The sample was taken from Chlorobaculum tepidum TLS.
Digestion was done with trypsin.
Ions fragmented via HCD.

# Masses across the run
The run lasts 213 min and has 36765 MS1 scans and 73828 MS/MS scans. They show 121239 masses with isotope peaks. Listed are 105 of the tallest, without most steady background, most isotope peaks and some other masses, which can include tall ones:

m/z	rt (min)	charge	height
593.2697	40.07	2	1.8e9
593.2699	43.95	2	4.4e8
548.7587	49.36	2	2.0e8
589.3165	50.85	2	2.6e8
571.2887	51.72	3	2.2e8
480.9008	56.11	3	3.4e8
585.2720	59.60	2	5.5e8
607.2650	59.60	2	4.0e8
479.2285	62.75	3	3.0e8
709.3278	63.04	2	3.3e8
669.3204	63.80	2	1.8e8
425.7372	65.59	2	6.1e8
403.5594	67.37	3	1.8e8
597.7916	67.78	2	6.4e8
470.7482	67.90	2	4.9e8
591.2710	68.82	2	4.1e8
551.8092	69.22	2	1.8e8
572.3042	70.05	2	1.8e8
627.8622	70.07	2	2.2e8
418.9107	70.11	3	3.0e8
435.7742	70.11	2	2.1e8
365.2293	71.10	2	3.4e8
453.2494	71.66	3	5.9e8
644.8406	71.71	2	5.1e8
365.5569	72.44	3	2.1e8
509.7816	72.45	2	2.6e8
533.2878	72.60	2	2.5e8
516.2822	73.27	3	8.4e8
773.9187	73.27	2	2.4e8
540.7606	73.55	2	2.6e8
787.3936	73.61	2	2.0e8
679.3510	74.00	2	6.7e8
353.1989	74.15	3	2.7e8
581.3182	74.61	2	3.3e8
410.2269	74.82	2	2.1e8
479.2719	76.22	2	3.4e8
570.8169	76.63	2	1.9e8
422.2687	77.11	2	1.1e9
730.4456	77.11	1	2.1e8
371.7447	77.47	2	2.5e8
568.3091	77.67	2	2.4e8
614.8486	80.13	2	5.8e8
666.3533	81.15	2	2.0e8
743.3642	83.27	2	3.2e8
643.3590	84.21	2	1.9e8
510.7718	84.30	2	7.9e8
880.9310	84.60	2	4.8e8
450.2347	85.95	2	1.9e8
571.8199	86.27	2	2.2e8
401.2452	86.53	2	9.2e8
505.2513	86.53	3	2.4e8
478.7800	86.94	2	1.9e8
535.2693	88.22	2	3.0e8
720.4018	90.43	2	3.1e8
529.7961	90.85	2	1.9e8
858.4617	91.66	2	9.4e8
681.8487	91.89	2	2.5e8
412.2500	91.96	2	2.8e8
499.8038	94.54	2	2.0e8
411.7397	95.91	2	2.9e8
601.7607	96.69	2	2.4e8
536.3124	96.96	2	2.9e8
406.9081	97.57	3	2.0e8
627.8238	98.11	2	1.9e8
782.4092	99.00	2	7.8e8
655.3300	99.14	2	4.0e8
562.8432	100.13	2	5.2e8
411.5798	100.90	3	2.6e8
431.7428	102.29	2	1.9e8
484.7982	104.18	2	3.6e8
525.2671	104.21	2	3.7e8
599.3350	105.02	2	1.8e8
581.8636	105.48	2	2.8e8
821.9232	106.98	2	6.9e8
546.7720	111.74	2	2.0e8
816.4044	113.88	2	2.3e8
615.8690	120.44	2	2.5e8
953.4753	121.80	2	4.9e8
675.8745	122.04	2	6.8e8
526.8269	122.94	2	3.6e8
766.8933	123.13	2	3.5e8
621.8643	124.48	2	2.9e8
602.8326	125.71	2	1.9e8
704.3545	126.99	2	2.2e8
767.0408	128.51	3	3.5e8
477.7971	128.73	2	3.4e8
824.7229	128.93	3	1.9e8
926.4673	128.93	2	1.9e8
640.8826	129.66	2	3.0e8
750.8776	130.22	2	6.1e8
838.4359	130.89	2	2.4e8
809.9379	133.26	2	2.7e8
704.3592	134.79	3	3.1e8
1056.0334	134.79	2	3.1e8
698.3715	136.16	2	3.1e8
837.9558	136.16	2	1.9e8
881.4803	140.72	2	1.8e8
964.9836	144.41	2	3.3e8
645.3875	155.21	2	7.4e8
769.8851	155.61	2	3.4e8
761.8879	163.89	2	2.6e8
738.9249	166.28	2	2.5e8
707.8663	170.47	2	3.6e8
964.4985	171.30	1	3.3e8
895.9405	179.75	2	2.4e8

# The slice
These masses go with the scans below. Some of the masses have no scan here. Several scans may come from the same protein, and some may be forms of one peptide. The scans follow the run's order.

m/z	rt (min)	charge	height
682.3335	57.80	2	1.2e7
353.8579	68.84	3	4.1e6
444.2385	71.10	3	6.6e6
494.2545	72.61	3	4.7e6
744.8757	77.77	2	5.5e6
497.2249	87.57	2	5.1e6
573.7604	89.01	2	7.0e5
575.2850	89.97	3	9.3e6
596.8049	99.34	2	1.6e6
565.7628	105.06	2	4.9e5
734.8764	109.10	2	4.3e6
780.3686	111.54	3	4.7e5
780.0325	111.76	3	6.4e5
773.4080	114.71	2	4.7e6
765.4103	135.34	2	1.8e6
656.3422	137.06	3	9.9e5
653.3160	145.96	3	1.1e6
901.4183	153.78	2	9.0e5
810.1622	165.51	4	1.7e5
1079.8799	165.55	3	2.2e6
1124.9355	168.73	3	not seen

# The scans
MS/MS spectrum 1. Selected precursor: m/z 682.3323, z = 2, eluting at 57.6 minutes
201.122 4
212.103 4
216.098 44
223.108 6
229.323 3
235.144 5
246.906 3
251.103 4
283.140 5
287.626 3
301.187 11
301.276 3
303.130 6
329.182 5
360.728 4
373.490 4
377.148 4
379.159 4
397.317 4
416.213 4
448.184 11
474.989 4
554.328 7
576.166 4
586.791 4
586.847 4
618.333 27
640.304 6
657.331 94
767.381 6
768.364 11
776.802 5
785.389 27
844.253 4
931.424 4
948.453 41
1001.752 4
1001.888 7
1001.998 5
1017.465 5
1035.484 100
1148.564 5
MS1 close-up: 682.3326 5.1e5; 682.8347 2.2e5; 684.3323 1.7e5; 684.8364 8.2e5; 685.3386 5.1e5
ID: SGAISYQPNAAER (fairly confident)
Source protein: Peptide ABC transporter, periplasmic peptide-binding protein, putative (CT1420, Q8KCJ8)
Matched peaks: 657.331: y6, 785.389: y7, 948.453: y8, 1035.484: y9, 1148.564: y10, 216.098: b3, 329.182: b4, 416.213: b5, 640.304: y6-NH3, 767.381: y7-H2O, 768.364: y7-NH3, 931.424: y8-NH3, 1017.465: y9-H2O, 301.187: a4, 201.122: internal IS, 212.103: internal PN, 223.108: internal SY-CO, 251.103: internal SY, 283.140: internal PNA, 379.159: internal SYQ

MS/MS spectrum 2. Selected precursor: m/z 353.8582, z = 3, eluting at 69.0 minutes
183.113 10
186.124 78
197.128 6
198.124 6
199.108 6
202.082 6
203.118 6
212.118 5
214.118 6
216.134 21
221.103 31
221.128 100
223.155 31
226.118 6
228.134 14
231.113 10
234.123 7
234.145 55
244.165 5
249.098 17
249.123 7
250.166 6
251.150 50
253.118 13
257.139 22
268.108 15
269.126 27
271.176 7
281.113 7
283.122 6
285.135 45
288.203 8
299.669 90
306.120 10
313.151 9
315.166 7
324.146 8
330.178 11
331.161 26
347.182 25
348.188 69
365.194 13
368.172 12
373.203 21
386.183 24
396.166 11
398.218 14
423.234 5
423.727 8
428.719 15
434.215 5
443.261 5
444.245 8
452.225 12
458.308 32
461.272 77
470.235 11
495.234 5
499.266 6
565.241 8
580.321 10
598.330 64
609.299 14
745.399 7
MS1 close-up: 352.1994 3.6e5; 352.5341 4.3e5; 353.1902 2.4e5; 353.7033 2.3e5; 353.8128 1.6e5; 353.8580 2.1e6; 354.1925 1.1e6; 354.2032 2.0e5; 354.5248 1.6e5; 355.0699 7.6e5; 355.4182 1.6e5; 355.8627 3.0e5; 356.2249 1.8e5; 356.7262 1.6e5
ID: NVTFHLNSK (confident)
Source protein: Peptide ABC transporter, periplasmic peptide-binding protein, putative (CT1420, Q8KCJ8)
Matched peaks: 234.145: y2, 348.188: y3, 461.272: y4, 598.330: y5, 299.669: y5++, 745.399: y6, 373.203: y6++, 423.727: y7++, 214.118: b2, 315.166: b3, 216.134: y2-H2O, 330.178: y3-H2O, 331.161: y3-NH3, 443.261: y4-H2O, 444.245: y4-NH3, 580.321: y5-H2O, 186.124: a2, 202.082: internal NS, 221.128: internal TF-CO, 223.155: internal HL-CO, 228.134: internal LN, 231.113: internal TF-H2O, 249.123: internal TF, 251.150: internal HL, 257.139: internal FH-CO, 285.135: internal FH, 365.194: internal HLN, 368.172: internal TFH-H2O, 386.183: internal TFH, 398.218: internal FHL, 452.225: internal HLNS, 499.266: internal TFHL

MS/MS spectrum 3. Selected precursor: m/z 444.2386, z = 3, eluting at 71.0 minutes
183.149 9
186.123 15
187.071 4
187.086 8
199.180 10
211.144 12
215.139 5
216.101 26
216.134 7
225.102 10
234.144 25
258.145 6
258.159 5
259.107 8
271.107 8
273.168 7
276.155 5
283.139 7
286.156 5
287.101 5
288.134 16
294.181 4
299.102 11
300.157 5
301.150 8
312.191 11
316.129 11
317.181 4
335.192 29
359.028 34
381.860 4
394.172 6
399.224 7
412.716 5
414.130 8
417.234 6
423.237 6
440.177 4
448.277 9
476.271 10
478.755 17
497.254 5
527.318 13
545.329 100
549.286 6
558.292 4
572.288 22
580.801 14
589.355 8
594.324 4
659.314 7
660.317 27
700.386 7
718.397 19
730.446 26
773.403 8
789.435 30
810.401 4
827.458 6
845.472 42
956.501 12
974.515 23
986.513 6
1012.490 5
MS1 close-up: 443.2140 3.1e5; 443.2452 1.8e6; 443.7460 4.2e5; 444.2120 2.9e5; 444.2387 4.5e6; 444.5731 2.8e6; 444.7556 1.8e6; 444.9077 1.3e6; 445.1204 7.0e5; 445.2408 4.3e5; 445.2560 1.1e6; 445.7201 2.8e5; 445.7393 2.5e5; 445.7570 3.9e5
ID: AVWEDGKPLTSK (confident)
Source protein: Peptide ABC transporter, periplasmic peptide-binding protein, putative (CT1420, Q8KCJ8)
Matched peaks: 234.144: y2, 335.192: y3, 448.277: y4, 545.329: y5, 273.168: y5++, 730.446: y7, 845.472: y8, 423.237: y8++, 974.515: y9, 580.801: y10++, 549.286: b10++, 216.134: y2-H2O, 317.181: y3-H2O, 527.318: y5-H2O, 827.458: y8-H2O, 956.501: y9-H2O, 478.755: y9-H2O++, 572.288: y10-NH3++, 183.149: internal PL-CO, 186.123: internal GK, 211.144: internal PL, 215.139: internal LT, 258.159: internal VW-CO, 286.156: internal VW, 288.134: internal WE-CO, 294.181: internal PLT-H2O, 301.150: internal DGK, 312.191: internal PLT, 316.129: internal WE, 399.224: internal PLTS
Probable co-eluting peptide: VAELSLEK, 2+, precursor 444.75. Ions: 276.155: y2, 300.157: b3, 476.271: y4, 589.355: y5, 718.397: y6, 789.435: y7

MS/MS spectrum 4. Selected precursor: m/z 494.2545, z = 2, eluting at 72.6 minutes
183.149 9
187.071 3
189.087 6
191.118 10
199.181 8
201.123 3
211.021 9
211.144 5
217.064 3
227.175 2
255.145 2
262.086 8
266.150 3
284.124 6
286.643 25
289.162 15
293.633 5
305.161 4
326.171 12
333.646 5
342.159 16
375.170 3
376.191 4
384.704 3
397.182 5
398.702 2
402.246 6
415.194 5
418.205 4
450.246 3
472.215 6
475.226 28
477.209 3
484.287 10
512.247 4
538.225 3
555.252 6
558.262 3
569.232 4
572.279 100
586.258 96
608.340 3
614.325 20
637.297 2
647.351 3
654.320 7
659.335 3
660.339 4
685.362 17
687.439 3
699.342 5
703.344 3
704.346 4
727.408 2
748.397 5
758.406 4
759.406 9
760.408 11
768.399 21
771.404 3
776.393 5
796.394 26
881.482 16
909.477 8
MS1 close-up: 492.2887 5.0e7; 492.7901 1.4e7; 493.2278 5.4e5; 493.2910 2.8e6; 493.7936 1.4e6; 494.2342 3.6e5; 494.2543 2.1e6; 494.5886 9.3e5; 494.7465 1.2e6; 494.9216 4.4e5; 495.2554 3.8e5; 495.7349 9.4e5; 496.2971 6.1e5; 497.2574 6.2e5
ID: unidentified

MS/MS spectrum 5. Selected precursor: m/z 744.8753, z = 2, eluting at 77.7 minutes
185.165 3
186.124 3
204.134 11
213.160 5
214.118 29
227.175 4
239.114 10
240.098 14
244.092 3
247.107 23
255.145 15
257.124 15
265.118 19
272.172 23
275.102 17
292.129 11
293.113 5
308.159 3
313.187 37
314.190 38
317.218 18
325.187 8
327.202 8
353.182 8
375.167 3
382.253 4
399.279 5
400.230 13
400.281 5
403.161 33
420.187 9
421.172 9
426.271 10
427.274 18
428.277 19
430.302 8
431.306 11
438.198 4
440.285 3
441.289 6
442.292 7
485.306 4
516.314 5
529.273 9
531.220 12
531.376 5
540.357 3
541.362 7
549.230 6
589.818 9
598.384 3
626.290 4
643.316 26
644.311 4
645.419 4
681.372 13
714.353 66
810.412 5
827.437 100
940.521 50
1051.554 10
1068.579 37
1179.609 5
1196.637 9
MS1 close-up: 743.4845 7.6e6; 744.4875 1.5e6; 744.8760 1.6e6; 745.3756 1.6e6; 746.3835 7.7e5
ID: EYQQILANEQPR (confident)
Source protein: Peptide ABC transporter, periplasmic peptide-binding protein, putative (CT1420, Q8KCJ8)
Matched peaks: 272.172: y2, 400.230: y3, 529.273: y4, 643.316: y5, 714.353: y6, 827.437: y7, 940.521: y8, 1068.579: y9, 1196.637: y10, 293.113: b2, 421.172: b3, 549.230: b4, 255.145: y2-NH3, 626.290: y5-NH3, 810.412: y7-NH3, 1051.554: y9-NH3, 1179.609: y10-NH3, 589.818: y10-H2O++, 275.102: b2-H2O, 403.161: b3-H2O, 531.220: b4-H2O, 265.118: a2, 227.175: internal IL, 244.092: internal NE, 257.124: internal QQ, 292.129: internal YQ, 420.187: internal YQQ, 426.271: internal QILA

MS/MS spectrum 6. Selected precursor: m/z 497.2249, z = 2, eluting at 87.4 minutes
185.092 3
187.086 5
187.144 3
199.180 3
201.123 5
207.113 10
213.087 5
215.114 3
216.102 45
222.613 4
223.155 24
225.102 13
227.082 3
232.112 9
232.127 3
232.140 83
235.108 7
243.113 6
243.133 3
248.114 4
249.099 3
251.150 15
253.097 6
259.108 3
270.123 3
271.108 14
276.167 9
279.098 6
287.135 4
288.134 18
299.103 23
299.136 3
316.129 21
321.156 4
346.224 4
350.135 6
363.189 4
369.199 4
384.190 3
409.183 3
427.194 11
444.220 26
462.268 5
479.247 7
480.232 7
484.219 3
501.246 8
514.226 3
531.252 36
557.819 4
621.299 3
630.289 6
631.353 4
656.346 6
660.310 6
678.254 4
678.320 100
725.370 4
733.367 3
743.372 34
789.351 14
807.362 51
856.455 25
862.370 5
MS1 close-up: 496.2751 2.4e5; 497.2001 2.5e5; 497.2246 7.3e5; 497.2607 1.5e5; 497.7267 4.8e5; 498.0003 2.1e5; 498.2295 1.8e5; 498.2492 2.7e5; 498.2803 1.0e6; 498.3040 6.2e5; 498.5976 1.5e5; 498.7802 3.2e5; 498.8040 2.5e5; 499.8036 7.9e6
ID: WEFSPDGR (confident)
Source protein: Peptide ABC transporter, periplasmic peptide-binding protein, putative (CT1420, Q8KCJ8)
Matched peaks: 232.140: y2, 444.220: y4, 222.613: y4++, 531.252: y5, 678.320: y6, 807.362: y7, 316.129: b2, 215.114: y2-NH3, 427.194: y4-NH3, 514.226: y5-NH3, 660.310: y6-H2O, 789.351: y7-H2O, 288.134: a2, 185.092: internal SP, 207.113: internal FS-CO, 213.087: internal PD, 235.108: internal FS

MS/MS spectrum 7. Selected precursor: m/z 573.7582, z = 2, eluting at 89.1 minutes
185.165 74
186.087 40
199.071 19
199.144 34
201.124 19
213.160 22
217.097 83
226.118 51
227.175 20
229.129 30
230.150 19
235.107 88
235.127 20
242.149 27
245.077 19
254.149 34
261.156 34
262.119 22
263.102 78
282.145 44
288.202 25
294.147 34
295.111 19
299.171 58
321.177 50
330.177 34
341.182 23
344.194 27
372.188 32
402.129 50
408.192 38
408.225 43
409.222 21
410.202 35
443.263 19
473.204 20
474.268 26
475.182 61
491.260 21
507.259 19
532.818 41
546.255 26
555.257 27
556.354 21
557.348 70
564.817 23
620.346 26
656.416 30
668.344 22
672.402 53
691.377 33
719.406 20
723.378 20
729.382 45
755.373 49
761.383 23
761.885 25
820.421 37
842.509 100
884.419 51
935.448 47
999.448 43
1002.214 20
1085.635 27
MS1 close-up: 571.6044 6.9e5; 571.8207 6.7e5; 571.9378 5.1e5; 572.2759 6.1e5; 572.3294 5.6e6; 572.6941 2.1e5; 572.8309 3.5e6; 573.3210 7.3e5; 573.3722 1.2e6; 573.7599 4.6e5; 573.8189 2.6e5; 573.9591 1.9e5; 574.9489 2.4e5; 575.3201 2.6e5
ID: FDESLM[Oxidation]FNK (confident)
Source protein: Peptide ABC transporter, periplasmic peptide-binding protein, putative (CT1420, Q8KCJ8)
Matched peaks: 261.156: y2, 408.225: y3, 555.257: y4, 668.344: y5, 755.373: y6, 884.419: y7, 999.448: y8, 263.102: b2, 491.260: y4-CH4SO, 691.377: y6-CH4SO, 820.421: y7-CH4SO, 935.448: y8-CH4SO, 235.107: a2
Probable co-eluting peptide: QGLQVLVNM[Oxidation]K, 2+, precursor 573.32. Ions: 186.087: b2, 294.147: y2, 299.171: b3, 408.192: y3, 507.259: y4, 620.346: y5

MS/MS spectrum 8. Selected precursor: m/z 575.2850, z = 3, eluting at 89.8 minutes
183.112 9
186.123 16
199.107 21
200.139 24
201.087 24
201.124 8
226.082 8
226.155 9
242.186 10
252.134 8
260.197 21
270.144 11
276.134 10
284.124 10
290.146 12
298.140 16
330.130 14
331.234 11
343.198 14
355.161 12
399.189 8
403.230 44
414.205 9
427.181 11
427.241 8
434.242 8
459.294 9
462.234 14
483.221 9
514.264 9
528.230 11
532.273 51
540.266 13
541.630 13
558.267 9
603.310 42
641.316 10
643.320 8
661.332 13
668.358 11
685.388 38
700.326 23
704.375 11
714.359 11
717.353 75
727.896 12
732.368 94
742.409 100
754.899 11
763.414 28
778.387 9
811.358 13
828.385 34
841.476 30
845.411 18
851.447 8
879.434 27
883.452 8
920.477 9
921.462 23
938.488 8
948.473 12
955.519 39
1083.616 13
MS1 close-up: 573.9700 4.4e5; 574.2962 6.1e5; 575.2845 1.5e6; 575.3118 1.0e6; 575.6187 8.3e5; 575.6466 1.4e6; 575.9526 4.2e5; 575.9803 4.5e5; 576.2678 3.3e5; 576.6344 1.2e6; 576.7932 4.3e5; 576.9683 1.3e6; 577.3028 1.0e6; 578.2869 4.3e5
ID: KPFNSSAFQNAELDR (confident)
Source protein: Peptide ABC transporter, periplasmic peptide-binding protein, putative (CT1420, Q8KCJ8)
Matched peaks: 290.146: y2, 403.230: y3, 532.273: y4, 603.310: y5, 717.353: y6, 845.411: y7, 226.155: b2, 661.332: b6, 732.368: b7, 879.434: b8, 514.264: y4-H2O, 700.326: y6-NH3, 828.385: y7-NH3, 414.205: y7-H2O++, 643.320: b6-H2O, 714.359: b7-H2O, 704.375: a7, 851.447: a8
Probable co-eluting peptide: TPAEELKNVGPEQALK, 3+, precursor 575.31. Ions: 199.107: b2, 260.197: y2, 270.144: b3, 331.234: y3, 399.189: b4, 459.294: y4, 528.230: b5, 641.316: b6, 685.388: y6, 742.409: y7, 841.476: y8, 883.452: b8, 955.519: y9, 1083.616: y10

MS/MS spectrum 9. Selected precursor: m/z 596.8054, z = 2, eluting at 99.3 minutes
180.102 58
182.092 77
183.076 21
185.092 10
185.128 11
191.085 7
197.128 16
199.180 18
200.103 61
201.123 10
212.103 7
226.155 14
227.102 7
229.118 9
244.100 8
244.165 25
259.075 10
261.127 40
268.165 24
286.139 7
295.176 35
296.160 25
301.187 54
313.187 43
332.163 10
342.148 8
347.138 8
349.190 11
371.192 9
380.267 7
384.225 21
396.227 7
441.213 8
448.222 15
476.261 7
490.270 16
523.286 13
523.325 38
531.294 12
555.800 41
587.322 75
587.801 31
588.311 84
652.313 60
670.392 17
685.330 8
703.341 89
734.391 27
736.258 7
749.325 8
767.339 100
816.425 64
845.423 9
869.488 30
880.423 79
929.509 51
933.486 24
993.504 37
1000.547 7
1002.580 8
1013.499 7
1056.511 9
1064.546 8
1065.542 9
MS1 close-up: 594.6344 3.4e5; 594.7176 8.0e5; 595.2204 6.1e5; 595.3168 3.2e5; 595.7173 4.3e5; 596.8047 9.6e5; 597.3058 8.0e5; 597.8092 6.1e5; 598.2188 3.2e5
ID: QAIIDGFM[Oxidation]GPK (confident)
Source protein: Peptide ABC transporter, periplasmic peptide-binding protein, putative (CT1420, Q8KCJ8)
Matched peaks: 244.165: y2, 301.187: y3, 448.222: y4, 652.313: y6, 767.339: y7, 880.423: y8, 993.504: y9, 1064.546: y10, 200.103: b2, 313.187: b3, 226.155: y2-H2O, 384.225: y4-CH4SO, 531.294: y5-CH4SO, 588.311: y6-CH4SO, 703.341: y7-CH4SO, 749.325: y7-H2O, 816.425: y8-CH4SO, 929.509: y9-CH4SO, 1000.547: y10-CH4SO, 182.092: b2-H2O, 183.076: b2-NH3, 295.176: b3-H2O, 296.160: b3-NH3, 523.286: b5-H2O, 587.801: precursor-H2O++, 185.128: internal AI, 201.123: internal ID-CO, 229.118: internal ID, 286.139: internal IDG, 1065.542: y10 13C
Probable co-eluting peptide: IM[Oxidation]AQFPPM[Oxidation]VK, 2+, precursor 597.31. Ions: 261.127: b2, 332.163: b3, 490.270: y4, 587.322: y5, 734.391: y6, 933.486: y8

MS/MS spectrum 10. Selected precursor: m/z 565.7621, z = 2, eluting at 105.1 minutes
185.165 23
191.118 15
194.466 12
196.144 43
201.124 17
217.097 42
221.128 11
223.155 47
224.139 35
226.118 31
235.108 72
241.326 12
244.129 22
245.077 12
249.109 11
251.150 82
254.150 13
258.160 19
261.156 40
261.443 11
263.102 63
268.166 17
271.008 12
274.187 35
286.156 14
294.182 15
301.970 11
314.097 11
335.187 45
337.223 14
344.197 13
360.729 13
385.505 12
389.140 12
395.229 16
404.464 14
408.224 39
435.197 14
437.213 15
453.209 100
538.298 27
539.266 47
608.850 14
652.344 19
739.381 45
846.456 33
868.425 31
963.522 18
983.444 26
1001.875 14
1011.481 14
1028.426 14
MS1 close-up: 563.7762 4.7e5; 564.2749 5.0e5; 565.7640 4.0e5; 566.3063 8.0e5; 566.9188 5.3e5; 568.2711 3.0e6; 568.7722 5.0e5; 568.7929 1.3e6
Relative to scan 7, this peptide measures about 15.99 Da lighter. Shared peaks include that scan's b2, y2 and y3. Shifted by that mass: that scan's y4 to 539.266, y5 to 652.344, y6 to 739.381, y7 to 868.425, y8 to 983.444.
ID: FDESLMFNK (confident)
Source protein: Peptide ABC transporter, periplasmic peptide-binding protein, putative (CT1420, Q8KCJ8)
Matched peaks: 261.156: y2, 408.224: y3, 539.266: y4, 652.344: y5, 739.381: y6, 868.425: y7, 983.444: y8, 263.102: b2, 244.129: y2-NH3, 235.108: a2

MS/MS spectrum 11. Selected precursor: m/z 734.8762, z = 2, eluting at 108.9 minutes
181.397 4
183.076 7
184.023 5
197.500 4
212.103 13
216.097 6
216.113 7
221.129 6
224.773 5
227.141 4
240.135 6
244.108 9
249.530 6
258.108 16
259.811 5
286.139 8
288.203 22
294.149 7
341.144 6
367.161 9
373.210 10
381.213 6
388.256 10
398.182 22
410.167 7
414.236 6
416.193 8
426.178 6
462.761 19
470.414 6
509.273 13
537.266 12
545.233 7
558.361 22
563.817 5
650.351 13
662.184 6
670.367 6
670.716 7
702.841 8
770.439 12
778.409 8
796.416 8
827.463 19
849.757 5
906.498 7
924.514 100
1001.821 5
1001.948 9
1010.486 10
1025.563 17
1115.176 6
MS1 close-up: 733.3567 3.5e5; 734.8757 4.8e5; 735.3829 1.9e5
ID: EAGWTPGPDGILQK (confident)
Source protein: Peptide ABC transporter, periplasmic peptide-binding protein, putative (CT1420, Q8KCJ8)
Matched peaks: 388.256: y3, 558.361: y5, 770.439: y7, 827.463: y8, 414.236: y8++, 924.514: y9, 462.761: y9++, 1025.563: y10, 258.108: b3, 545.233: b5, 906.498: y9-H2O, 183.076: b2-H2O, 426.178: b4-H2O, 216.113: internal GW-CO, 244.108: internal GW, 286.139: internal DGI, 367.161: internal PGPD, 416.193: internal AGWT, 537.266: internal PGPDGI

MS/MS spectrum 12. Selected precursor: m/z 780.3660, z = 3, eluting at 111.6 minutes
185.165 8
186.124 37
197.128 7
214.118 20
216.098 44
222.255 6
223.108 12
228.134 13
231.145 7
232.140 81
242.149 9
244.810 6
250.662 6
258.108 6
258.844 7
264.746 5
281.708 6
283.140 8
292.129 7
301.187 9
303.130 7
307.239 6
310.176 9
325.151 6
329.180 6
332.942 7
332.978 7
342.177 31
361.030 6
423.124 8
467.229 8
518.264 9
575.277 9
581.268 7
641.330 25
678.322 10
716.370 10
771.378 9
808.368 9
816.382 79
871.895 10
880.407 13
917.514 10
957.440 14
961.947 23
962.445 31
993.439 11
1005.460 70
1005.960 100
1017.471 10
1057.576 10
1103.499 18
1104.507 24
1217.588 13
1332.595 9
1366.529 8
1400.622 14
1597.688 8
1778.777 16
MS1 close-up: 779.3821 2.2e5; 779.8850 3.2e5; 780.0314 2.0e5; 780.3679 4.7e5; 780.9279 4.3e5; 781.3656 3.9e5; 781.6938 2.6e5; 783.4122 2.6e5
ID: SGAISYQPNAAERWEFSPDGR selected as M+1 (fairly confident)
Source protein: Peptide ABC transporter, periplasmic peptide-binding protein, putative (CT1420, Q8KCJ8)
Matched peaks: 232.140: y2, 678.322: y6, 993.439: y8, 575.277: y9++, 816.382: y14++, 880.407: y15++, 961.947: y16++, 1005.460: y17++, 216.098: b3, 329.180: b4, 1332.595: y11-NH3, 871.895: y15-NH3++, 301.187: a4, 242.149: internal GAI, 283.140: internal PNA, 962.445: y16++ 13C, 1005.960: y17++ 13C

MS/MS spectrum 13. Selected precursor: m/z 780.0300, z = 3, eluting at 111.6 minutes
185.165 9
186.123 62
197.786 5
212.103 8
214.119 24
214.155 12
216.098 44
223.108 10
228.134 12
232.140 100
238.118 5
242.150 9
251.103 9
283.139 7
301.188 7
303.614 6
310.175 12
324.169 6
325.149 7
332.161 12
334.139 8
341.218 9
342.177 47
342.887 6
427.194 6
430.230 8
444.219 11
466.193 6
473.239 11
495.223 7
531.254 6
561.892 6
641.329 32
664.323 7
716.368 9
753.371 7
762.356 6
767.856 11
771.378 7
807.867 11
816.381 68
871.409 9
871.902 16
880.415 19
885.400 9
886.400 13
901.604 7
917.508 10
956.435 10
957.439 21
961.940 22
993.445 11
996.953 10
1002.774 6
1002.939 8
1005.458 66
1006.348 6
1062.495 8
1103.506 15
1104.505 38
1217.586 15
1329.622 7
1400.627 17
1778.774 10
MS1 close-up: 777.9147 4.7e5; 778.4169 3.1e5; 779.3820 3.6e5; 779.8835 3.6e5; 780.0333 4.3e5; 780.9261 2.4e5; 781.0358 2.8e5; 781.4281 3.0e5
Relative to scan 6, this peptide measures about 1344.63 Da heavier. Recurring here: that scan's y2, y4 and y5.
ID: SGAISYQPNAAERWEFSPDGR (confident)
Source protein: Peptide ABC transporter, periplasmic peptide-binding protein, putative (CT1420, Q8KCJ8)
Matched peaks: 232.140: y2, 444.219: y4, 531.254: y5, 993.445: y8, 767.856: y13++, 816.381: y14++, 880.415: y15++, 961.940: y16++, 1005.458: y17++, 216.098: b3, 427.194: y4-NH3, 807.867: y14-NH3++, 871.409: y15-H2O++, 871.902: y15-NH3++, 996.953: y17-NH3++, 664.323: b13-H2O++, 212.103: internal PN, 223.108: internal SY-CO, 242.150: internal GAI, 251.103: internal SY, 283.139: internal PNA, 332.161: internal FSP
Probable co-eluting peptide: NVQIFADEPAYYK, 2+, precursor 779.38. Ions: 214.119: b2, 310.175: y2, 342.177: b3, 473.239: y3, 641.329: y5, 885.400: y7, 956.435: y8, 1103.506: y9

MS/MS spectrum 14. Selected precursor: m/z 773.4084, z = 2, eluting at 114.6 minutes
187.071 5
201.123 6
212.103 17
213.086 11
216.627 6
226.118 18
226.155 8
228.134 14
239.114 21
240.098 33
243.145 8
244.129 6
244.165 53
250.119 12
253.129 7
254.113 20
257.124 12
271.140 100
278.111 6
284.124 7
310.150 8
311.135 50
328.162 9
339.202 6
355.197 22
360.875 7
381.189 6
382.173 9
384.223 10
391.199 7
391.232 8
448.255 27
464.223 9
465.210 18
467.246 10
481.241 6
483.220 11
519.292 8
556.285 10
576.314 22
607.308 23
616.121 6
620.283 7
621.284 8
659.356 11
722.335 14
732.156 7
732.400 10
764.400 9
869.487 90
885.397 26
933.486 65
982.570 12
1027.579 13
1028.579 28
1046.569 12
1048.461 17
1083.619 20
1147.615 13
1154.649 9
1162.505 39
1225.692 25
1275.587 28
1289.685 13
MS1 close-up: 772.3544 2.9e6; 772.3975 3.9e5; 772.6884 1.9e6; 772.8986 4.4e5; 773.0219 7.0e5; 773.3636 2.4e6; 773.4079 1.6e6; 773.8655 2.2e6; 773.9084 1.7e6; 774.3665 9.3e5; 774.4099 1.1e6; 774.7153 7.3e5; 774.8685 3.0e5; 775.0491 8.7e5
ID: QQAATLPIM[Oxidation]GAGPFK (fairly confident) or QQAATLPIM[Oxidation]GAGFPK (doubtful)
Source protein: Peptide ABC transporter, periplasmic peptide-binding protein, putative (CT1420, Q8KCJ8)
Matched peaks for the leading candidate: 391.232: y3, 448.255: y4, 519.292: y5, 576.314: y6, 933.486: y9, 467.246: y9++, 1046.569: y10, 1147.615: y11, 1289.685: y13, 257.124: b2, 328.162: b3, 869.487: y9-CH4SO, 982.570: y10-CH4SO, 1083.619: y11-CH4SO, 1154.649: y12-CH4SO, 1225.692: y13-CH4SO, 239.114: b2-H2O, 240.098: b2-NH3, 310.150: b3-H2O, 311.135: b3-NH3, 381.189: b4-H2O, 382.173: b4-NH3, 483.220: b5-NH3, 764.400: precursor-H2O++, 226.118: internal AGP, 244.129: internal AAT, 271.140: internal QAA

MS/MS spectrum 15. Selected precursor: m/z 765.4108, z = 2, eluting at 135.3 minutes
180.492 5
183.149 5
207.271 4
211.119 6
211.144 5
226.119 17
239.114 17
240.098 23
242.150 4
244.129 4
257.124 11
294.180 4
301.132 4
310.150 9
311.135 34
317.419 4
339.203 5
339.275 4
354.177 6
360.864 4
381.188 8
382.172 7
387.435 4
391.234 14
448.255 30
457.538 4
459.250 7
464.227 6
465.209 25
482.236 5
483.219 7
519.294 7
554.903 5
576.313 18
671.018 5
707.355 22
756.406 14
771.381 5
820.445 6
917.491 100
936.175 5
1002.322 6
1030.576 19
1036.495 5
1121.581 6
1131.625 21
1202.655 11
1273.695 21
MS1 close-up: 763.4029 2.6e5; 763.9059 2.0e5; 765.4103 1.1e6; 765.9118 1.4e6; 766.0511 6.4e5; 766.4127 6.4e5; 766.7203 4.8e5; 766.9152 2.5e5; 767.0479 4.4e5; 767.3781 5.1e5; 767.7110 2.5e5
Compared with scan 14, the neutral mass is about 16.00 Da lighter. Shared peaks include that scan's b2, y3, y4, y5 and y6. Moved by the same mass, divided by the ion's charge: scan 14's y9 to 917.491, y9++ to 459.250, y10 to 1030.576, y11 to 1131.625, y13 to 1273.695.
ID: QQAATLPIMGAGPFK (confident)
Source protein: Peptide ABC transporter, periplasmic peptide-binding protein, putative (CT1420, Q8KCJ8)
Matched peaks: 294.180: y2, 391.234: y3, 448.255: y4, 519.294: y5, 576.313: y6, 707.355: y7, 354.177: y7++, 820.445: y8, 917.491: y9, 459.250: y9++, 1030.576: y10, 1131.625: y11, 1202.655: y12, 1273.695: y13, 257.124: b2, 239.114: b2-H2O, 240.098: b2-NH3, 310.150: b3-H2O, 311.135: b3-NH3, 381.188: b4-H2O, 382.172: b4-NH3, 482.236: b5-H2O, 483.219: b5-NH3, 1121.581: b12-H2O, 756.406: precursor-H2O++, 183.149: internal LP-CO, 211.144: internal LP, 226.119: internal AGP, 244.129: internal AAT

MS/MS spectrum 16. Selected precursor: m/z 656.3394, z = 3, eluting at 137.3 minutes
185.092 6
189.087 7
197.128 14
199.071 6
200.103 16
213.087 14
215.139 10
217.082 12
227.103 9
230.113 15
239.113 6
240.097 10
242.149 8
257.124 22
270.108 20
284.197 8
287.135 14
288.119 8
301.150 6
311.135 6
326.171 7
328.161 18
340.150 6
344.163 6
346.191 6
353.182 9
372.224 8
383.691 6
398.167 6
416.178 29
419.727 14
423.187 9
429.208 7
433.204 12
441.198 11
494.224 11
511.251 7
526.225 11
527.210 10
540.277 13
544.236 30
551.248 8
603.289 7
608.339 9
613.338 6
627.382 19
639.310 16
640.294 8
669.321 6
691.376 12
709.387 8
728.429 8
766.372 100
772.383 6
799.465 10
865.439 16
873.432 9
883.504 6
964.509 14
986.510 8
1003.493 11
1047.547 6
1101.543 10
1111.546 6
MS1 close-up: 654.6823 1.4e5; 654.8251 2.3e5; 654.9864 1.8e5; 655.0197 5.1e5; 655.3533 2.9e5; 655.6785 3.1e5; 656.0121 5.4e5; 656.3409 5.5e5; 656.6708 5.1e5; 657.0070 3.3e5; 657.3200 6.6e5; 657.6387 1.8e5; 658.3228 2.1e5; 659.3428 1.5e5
ID: PAASPALTFM[Oxidation]VVPEYTTR (confident)
Source protein: Peptide ABC transporter, periplasmic peptide-binding protein, putative (CT1420, Q8KCJ8)
Matched peaks: 540.277: y4, 669.321: y5, 766.372: y6, 383.691: y6++, 865.439: y7, 964.509: y8, 1111.546: y9, 608.339: b7, 709.387: b8, 1003.493: b10, 1047.547: y9-CH4SO, 691.376: b8-H2O, 230.113: internal AAS, 326.171: internal VPE

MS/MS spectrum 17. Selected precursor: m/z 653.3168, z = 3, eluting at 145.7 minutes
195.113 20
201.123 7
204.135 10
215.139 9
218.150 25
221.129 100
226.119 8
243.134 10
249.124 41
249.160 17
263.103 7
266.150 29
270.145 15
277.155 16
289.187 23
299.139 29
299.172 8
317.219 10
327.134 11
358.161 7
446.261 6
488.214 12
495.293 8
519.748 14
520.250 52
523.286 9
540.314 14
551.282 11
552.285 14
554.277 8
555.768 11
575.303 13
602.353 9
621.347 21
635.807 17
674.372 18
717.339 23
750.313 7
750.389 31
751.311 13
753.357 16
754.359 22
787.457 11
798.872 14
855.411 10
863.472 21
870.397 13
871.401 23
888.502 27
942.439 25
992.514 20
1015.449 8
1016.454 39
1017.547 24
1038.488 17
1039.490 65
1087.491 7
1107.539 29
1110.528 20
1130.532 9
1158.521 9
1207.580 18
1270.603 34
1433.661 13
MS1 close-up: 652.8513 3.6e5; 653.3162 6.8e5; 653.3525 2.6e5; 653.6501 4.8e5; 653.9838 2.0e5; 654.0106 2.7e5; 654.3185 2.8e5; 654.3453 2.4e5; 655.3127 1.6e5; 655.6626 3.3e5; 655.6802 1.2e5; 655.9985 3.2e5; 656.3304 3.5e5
ID: TFLYYYDELEGFNKR (confident)
Source protein: Peptide ABC transporter, periplasmic peptide-binding protein, putative (CT1420, Q8KCJ8)
Matched peaks: 621.347: y5, 750.389: y6, 863.472: y7, 992.514: y8, 1107.539: y9, 554.277: y9++, 1270.603: y10, 635.807: y10++, 1433.661: y11, 717.339: y11++, 798.872: y12++, 855.411: y13++, 249.124: b2, 221.129: a2, 358.161: internal DEL
Probable co-eluting peptide: SSIETLVEEIGK, 2+, precursor 652.85. Ions: 204.135: y2, 317.219: y3, 446.261: y4, 575.303: y5, 674.372: y6, 787.457: y7, 888.502: y8, 1017.547: y9

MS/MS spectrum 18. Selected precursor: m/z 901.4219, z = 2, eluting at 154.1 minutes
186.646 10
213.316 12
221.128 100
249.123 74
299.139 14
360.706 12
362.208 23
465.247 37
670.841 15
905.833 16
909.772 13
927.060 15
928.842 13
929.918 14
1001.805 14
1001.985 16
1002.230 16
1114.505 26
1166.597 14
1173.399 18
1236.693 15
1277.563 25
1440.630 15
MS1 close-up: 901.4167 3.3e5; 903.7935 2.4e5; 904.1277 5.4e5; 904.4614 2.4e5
Relative to scan 17, this peptide measures about 156.10 Da lighter. Shared peaks include scan 17's b2. Moved by the same mass: that scan's y5 to 465.247 (y4 here), y10 to 1114.505 (y9 here), y11 to 1277.563 (y10 here).
ID: TFLYYYDELEGFNK (fairly confident)
Source protein: Peptide ABC transporter, periplasmic peptide-binding protein, putative (CT1420, Q8KCJ8)
Matched peaks: 465.247: y4, 1114.505: y9, 1277.563: y10, 1440.630: y11, 249.123: b2, 362.208: b3, 221.128: a2

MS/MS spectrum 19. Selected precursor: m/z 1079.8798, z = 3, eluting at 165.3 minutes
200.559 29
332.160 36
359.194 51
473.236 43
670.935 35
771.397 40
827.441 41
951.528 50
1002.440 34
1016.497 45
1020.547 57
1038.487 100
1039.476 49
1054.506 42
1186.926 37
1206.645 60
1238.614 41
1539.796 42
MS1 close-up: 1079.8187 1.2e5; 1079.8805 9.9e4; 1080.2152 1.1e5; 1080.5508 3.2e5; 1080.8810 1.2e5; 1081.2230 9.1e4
ID: HATIVNTTLSPAYTSIIDTSLPAYAYNPDK (tentative)
Source protein: Peptide ABC transporter, periplasmic peptide-binding protein, putative (CT1420, Q8KCJ8), if the peptide is right
Matched peaks: 359.194: y3, 473.236: y4, 1038.487: y9, 1238.614: y11, 1016.497: y18++, 951.528: b9, 1206.645: b12, 1020.547: b10-H2O, 1539.796: b15-H2O, 827.441: b16-NH3++, 332.160: internal PAY

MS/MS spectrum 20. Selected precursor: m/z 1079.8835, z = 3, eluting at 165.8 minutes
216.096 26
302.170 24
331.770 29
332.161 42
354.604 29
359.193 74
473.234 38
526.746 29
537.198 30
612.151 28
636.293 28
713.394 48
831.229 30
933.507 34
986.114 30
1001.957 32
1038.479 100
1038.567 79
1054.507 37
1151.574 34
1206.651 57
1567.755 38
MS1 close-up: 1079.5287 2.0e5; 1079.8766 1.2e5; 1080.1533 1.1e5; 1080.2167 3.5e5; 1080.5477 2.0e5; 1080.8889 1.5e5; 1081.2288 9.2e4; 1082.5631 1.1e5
ID: HATIVNTTLSPAYTSIIDTSLPAYAYNPDK (fairly confident)
Source protein: Peptide ABC transporter, periplasmic peptide-binding protein, putative (CT1420, Q8KCJ8)
Matched peaks: 359.193: y3, 473.234: y4, 636.293: y5, 1038.479: y9, 1151.574: y10, 1567.755: y14, 1038.567: b10, 1206.651: b12, 933.507: b9-H2O, 216.096: internal NT, 302.170: internal TLS, 332.161: internal PAY

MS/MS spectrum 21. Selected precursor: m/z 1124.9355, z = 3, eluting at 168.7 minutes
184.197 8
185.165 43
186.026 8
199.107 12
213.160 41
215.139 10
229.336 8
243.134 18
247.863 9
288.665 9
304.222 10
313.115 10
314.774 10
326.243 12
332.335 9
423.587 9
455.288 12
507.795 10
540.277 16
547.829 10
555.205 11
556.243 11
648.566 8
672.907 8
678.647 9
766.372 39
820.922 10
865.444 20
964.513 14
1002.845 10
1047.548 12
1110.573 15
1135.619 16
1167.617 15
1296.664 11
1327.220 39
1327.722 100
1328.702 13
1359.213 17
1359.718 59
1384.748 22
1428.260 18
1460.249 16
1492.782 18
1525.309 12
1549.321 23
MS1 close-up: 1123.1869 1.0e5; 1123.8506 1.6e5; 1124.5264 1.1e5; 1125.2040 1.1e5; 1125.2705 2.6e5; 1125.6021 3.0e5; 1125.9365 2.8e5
Compared with scan 16, the neutral mass is about 1405.79 Da heavier. The peaks in common include that scan's y4, y6, y7 and y8.
ID: LVLESNPTSVLPRPAASPALTFM[Oxidation]VVPEYTTR (fairly confident)
Source protein: Peptide ABC transporter, periplasmic peptide-binding protein, putative (CT1420, Q8KCJ8)
Matched peaks: 540.277: y4, 766.372: y6, 865.444: y7, 964.513: y8, 820.922: y14++, 1110.573: y20++, 1359.213: y25++, 213.160: b2, 326.243: b3, 455.288: b4, 1549.321: b29++, 1047.548: y9-CH4SO, 1327.220: y25-CH4SO++, 1135.619: b11-H2O, 185.165: a2, 1327.722: y25-CH4SO++ 13C

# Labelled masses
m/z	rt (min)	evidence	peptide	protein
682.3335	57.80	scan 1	SGAISYQPNAAER	Peptide ABC transporter, periplasmic peptide-binding protein, putative (Q8KCJ8)
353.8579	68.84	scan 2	NVTFHLNSK	Peptide ABC transporter, periplasmic peptide-binding protein, putative (Q8KCJ8)
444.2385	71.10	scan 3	AVWEDGKPLTSK	Peptide ABC transporter, periplasmic peptide-binding protein, putative (Q8KCJ8)
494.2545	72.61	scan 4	unlabelled	-
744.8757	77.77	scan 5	EYQQILANEQPR	Peptide ABC transporter, periplasmic peptide-binding protein, putative (Q8KCJ8)
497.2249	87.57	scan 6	WEFSPDGR	Peptide ABC transporter, periplasmic peptide-binding protein, putative (Q8KCJ8)
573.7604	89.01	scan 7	FDESLM[Oxidation]FNK	Peptide ABC transporter, periplasmic peptide-binding protein, putative (Q8KCJ8)
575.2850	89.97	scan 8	KPFNSSAFQNAELDR	Peptide ABC transporter, periplasmic peptide-binding protein, putative (Q8KCJ8)
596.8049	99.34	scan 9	QAIIDGFM[Oxidation]GPK	Peptide ABC transporter, periplasmic peptide-binding protein, putative (Q8KCJ8)
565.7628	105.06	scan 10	FDESLMFNK	Peptide ABC transporter, periplasmic peptide-binding protein, putative (Q8KCJ8)
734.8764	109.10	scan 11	EAGWTPGPDGILQK	Peptide ABC transporter, periplasmic peptide-binding protein, putative (Q8KCJ8)
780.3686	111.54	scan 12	SGAISYQPNAAERWEFSPDGR selected as M+1	Peptide ABC transporter, periplasmic peptide-binding protein, putative (Q8KCJ8)
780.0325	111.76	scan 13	SGAISYQPNAAERWEFSPDGR	Peptide ABC transporter, periplasmic peptide-binding protein, putative (Q8KCJ8)
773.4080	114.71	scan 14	QQAATLPIM[Oxidation]GAGPFK	Peptide ABC transporter, periplasmic peptide-binding protein, putative (Q8KCJ8)
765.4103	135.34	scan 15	QQAATLPIMGAGPFK	Peptide ABC transporter, periplasmic peptide-binding protein, putative (Q8KCJ8)
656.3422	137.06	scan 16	PAASPALTFM[Oxidation]VVPEYTTR	Peptide ABC transporter, periplasmic peptide-binding protein, putative (Q8KCJ8)
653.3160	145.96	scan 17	TFLYYYDELEGFNKR	Peptide ABC transporter, periplasmic peptide-binding protein, putative (Q8KCJ8)
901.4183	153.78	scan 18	TFLYYYDELEGFNK	Peptide ABC transporter, periplasmic peptide-binding protein, putative (Q8KCJ8)
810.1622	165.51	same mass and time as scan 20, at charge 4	HATIVNTTLSPAYTSIIDTSLPAYAYNPDK	Peptide ABC transporter, periplasmic peptide-binding protein, putative (Q8KCJ8)
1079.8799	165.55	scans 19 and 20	HATIVNTTLSPAYTSIIDTSLPAYAYNPDK	Peptide ABC transporter, periplasmic peptide-binding protein, putative (Q8KCJ8)
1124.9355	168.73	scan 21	LVLESNPTSVLPRPAASPALTFM[Oxidation]VVPEYTTR	Peptide ABC transporter, periplasmic peptide-binding protein, putative (Q8KCJ8)

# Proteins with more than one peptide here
- Scans 1, 2, 3, 5, 6, 7, 8, 9, 10, 11, 12, 13, 14, 15, 16, 17, 18, 20 and 21: 16 peptides of Peptide ABC transporter, periplasmic peptide-binding protein, putative (CT1420, Q8KCJ8). These scans cover residues 88-129, 214-228, 238-268, 352-392, 399-412, 452-460, 493-507 and 527-553 of its 577 residues. Scan 19 may belong here too.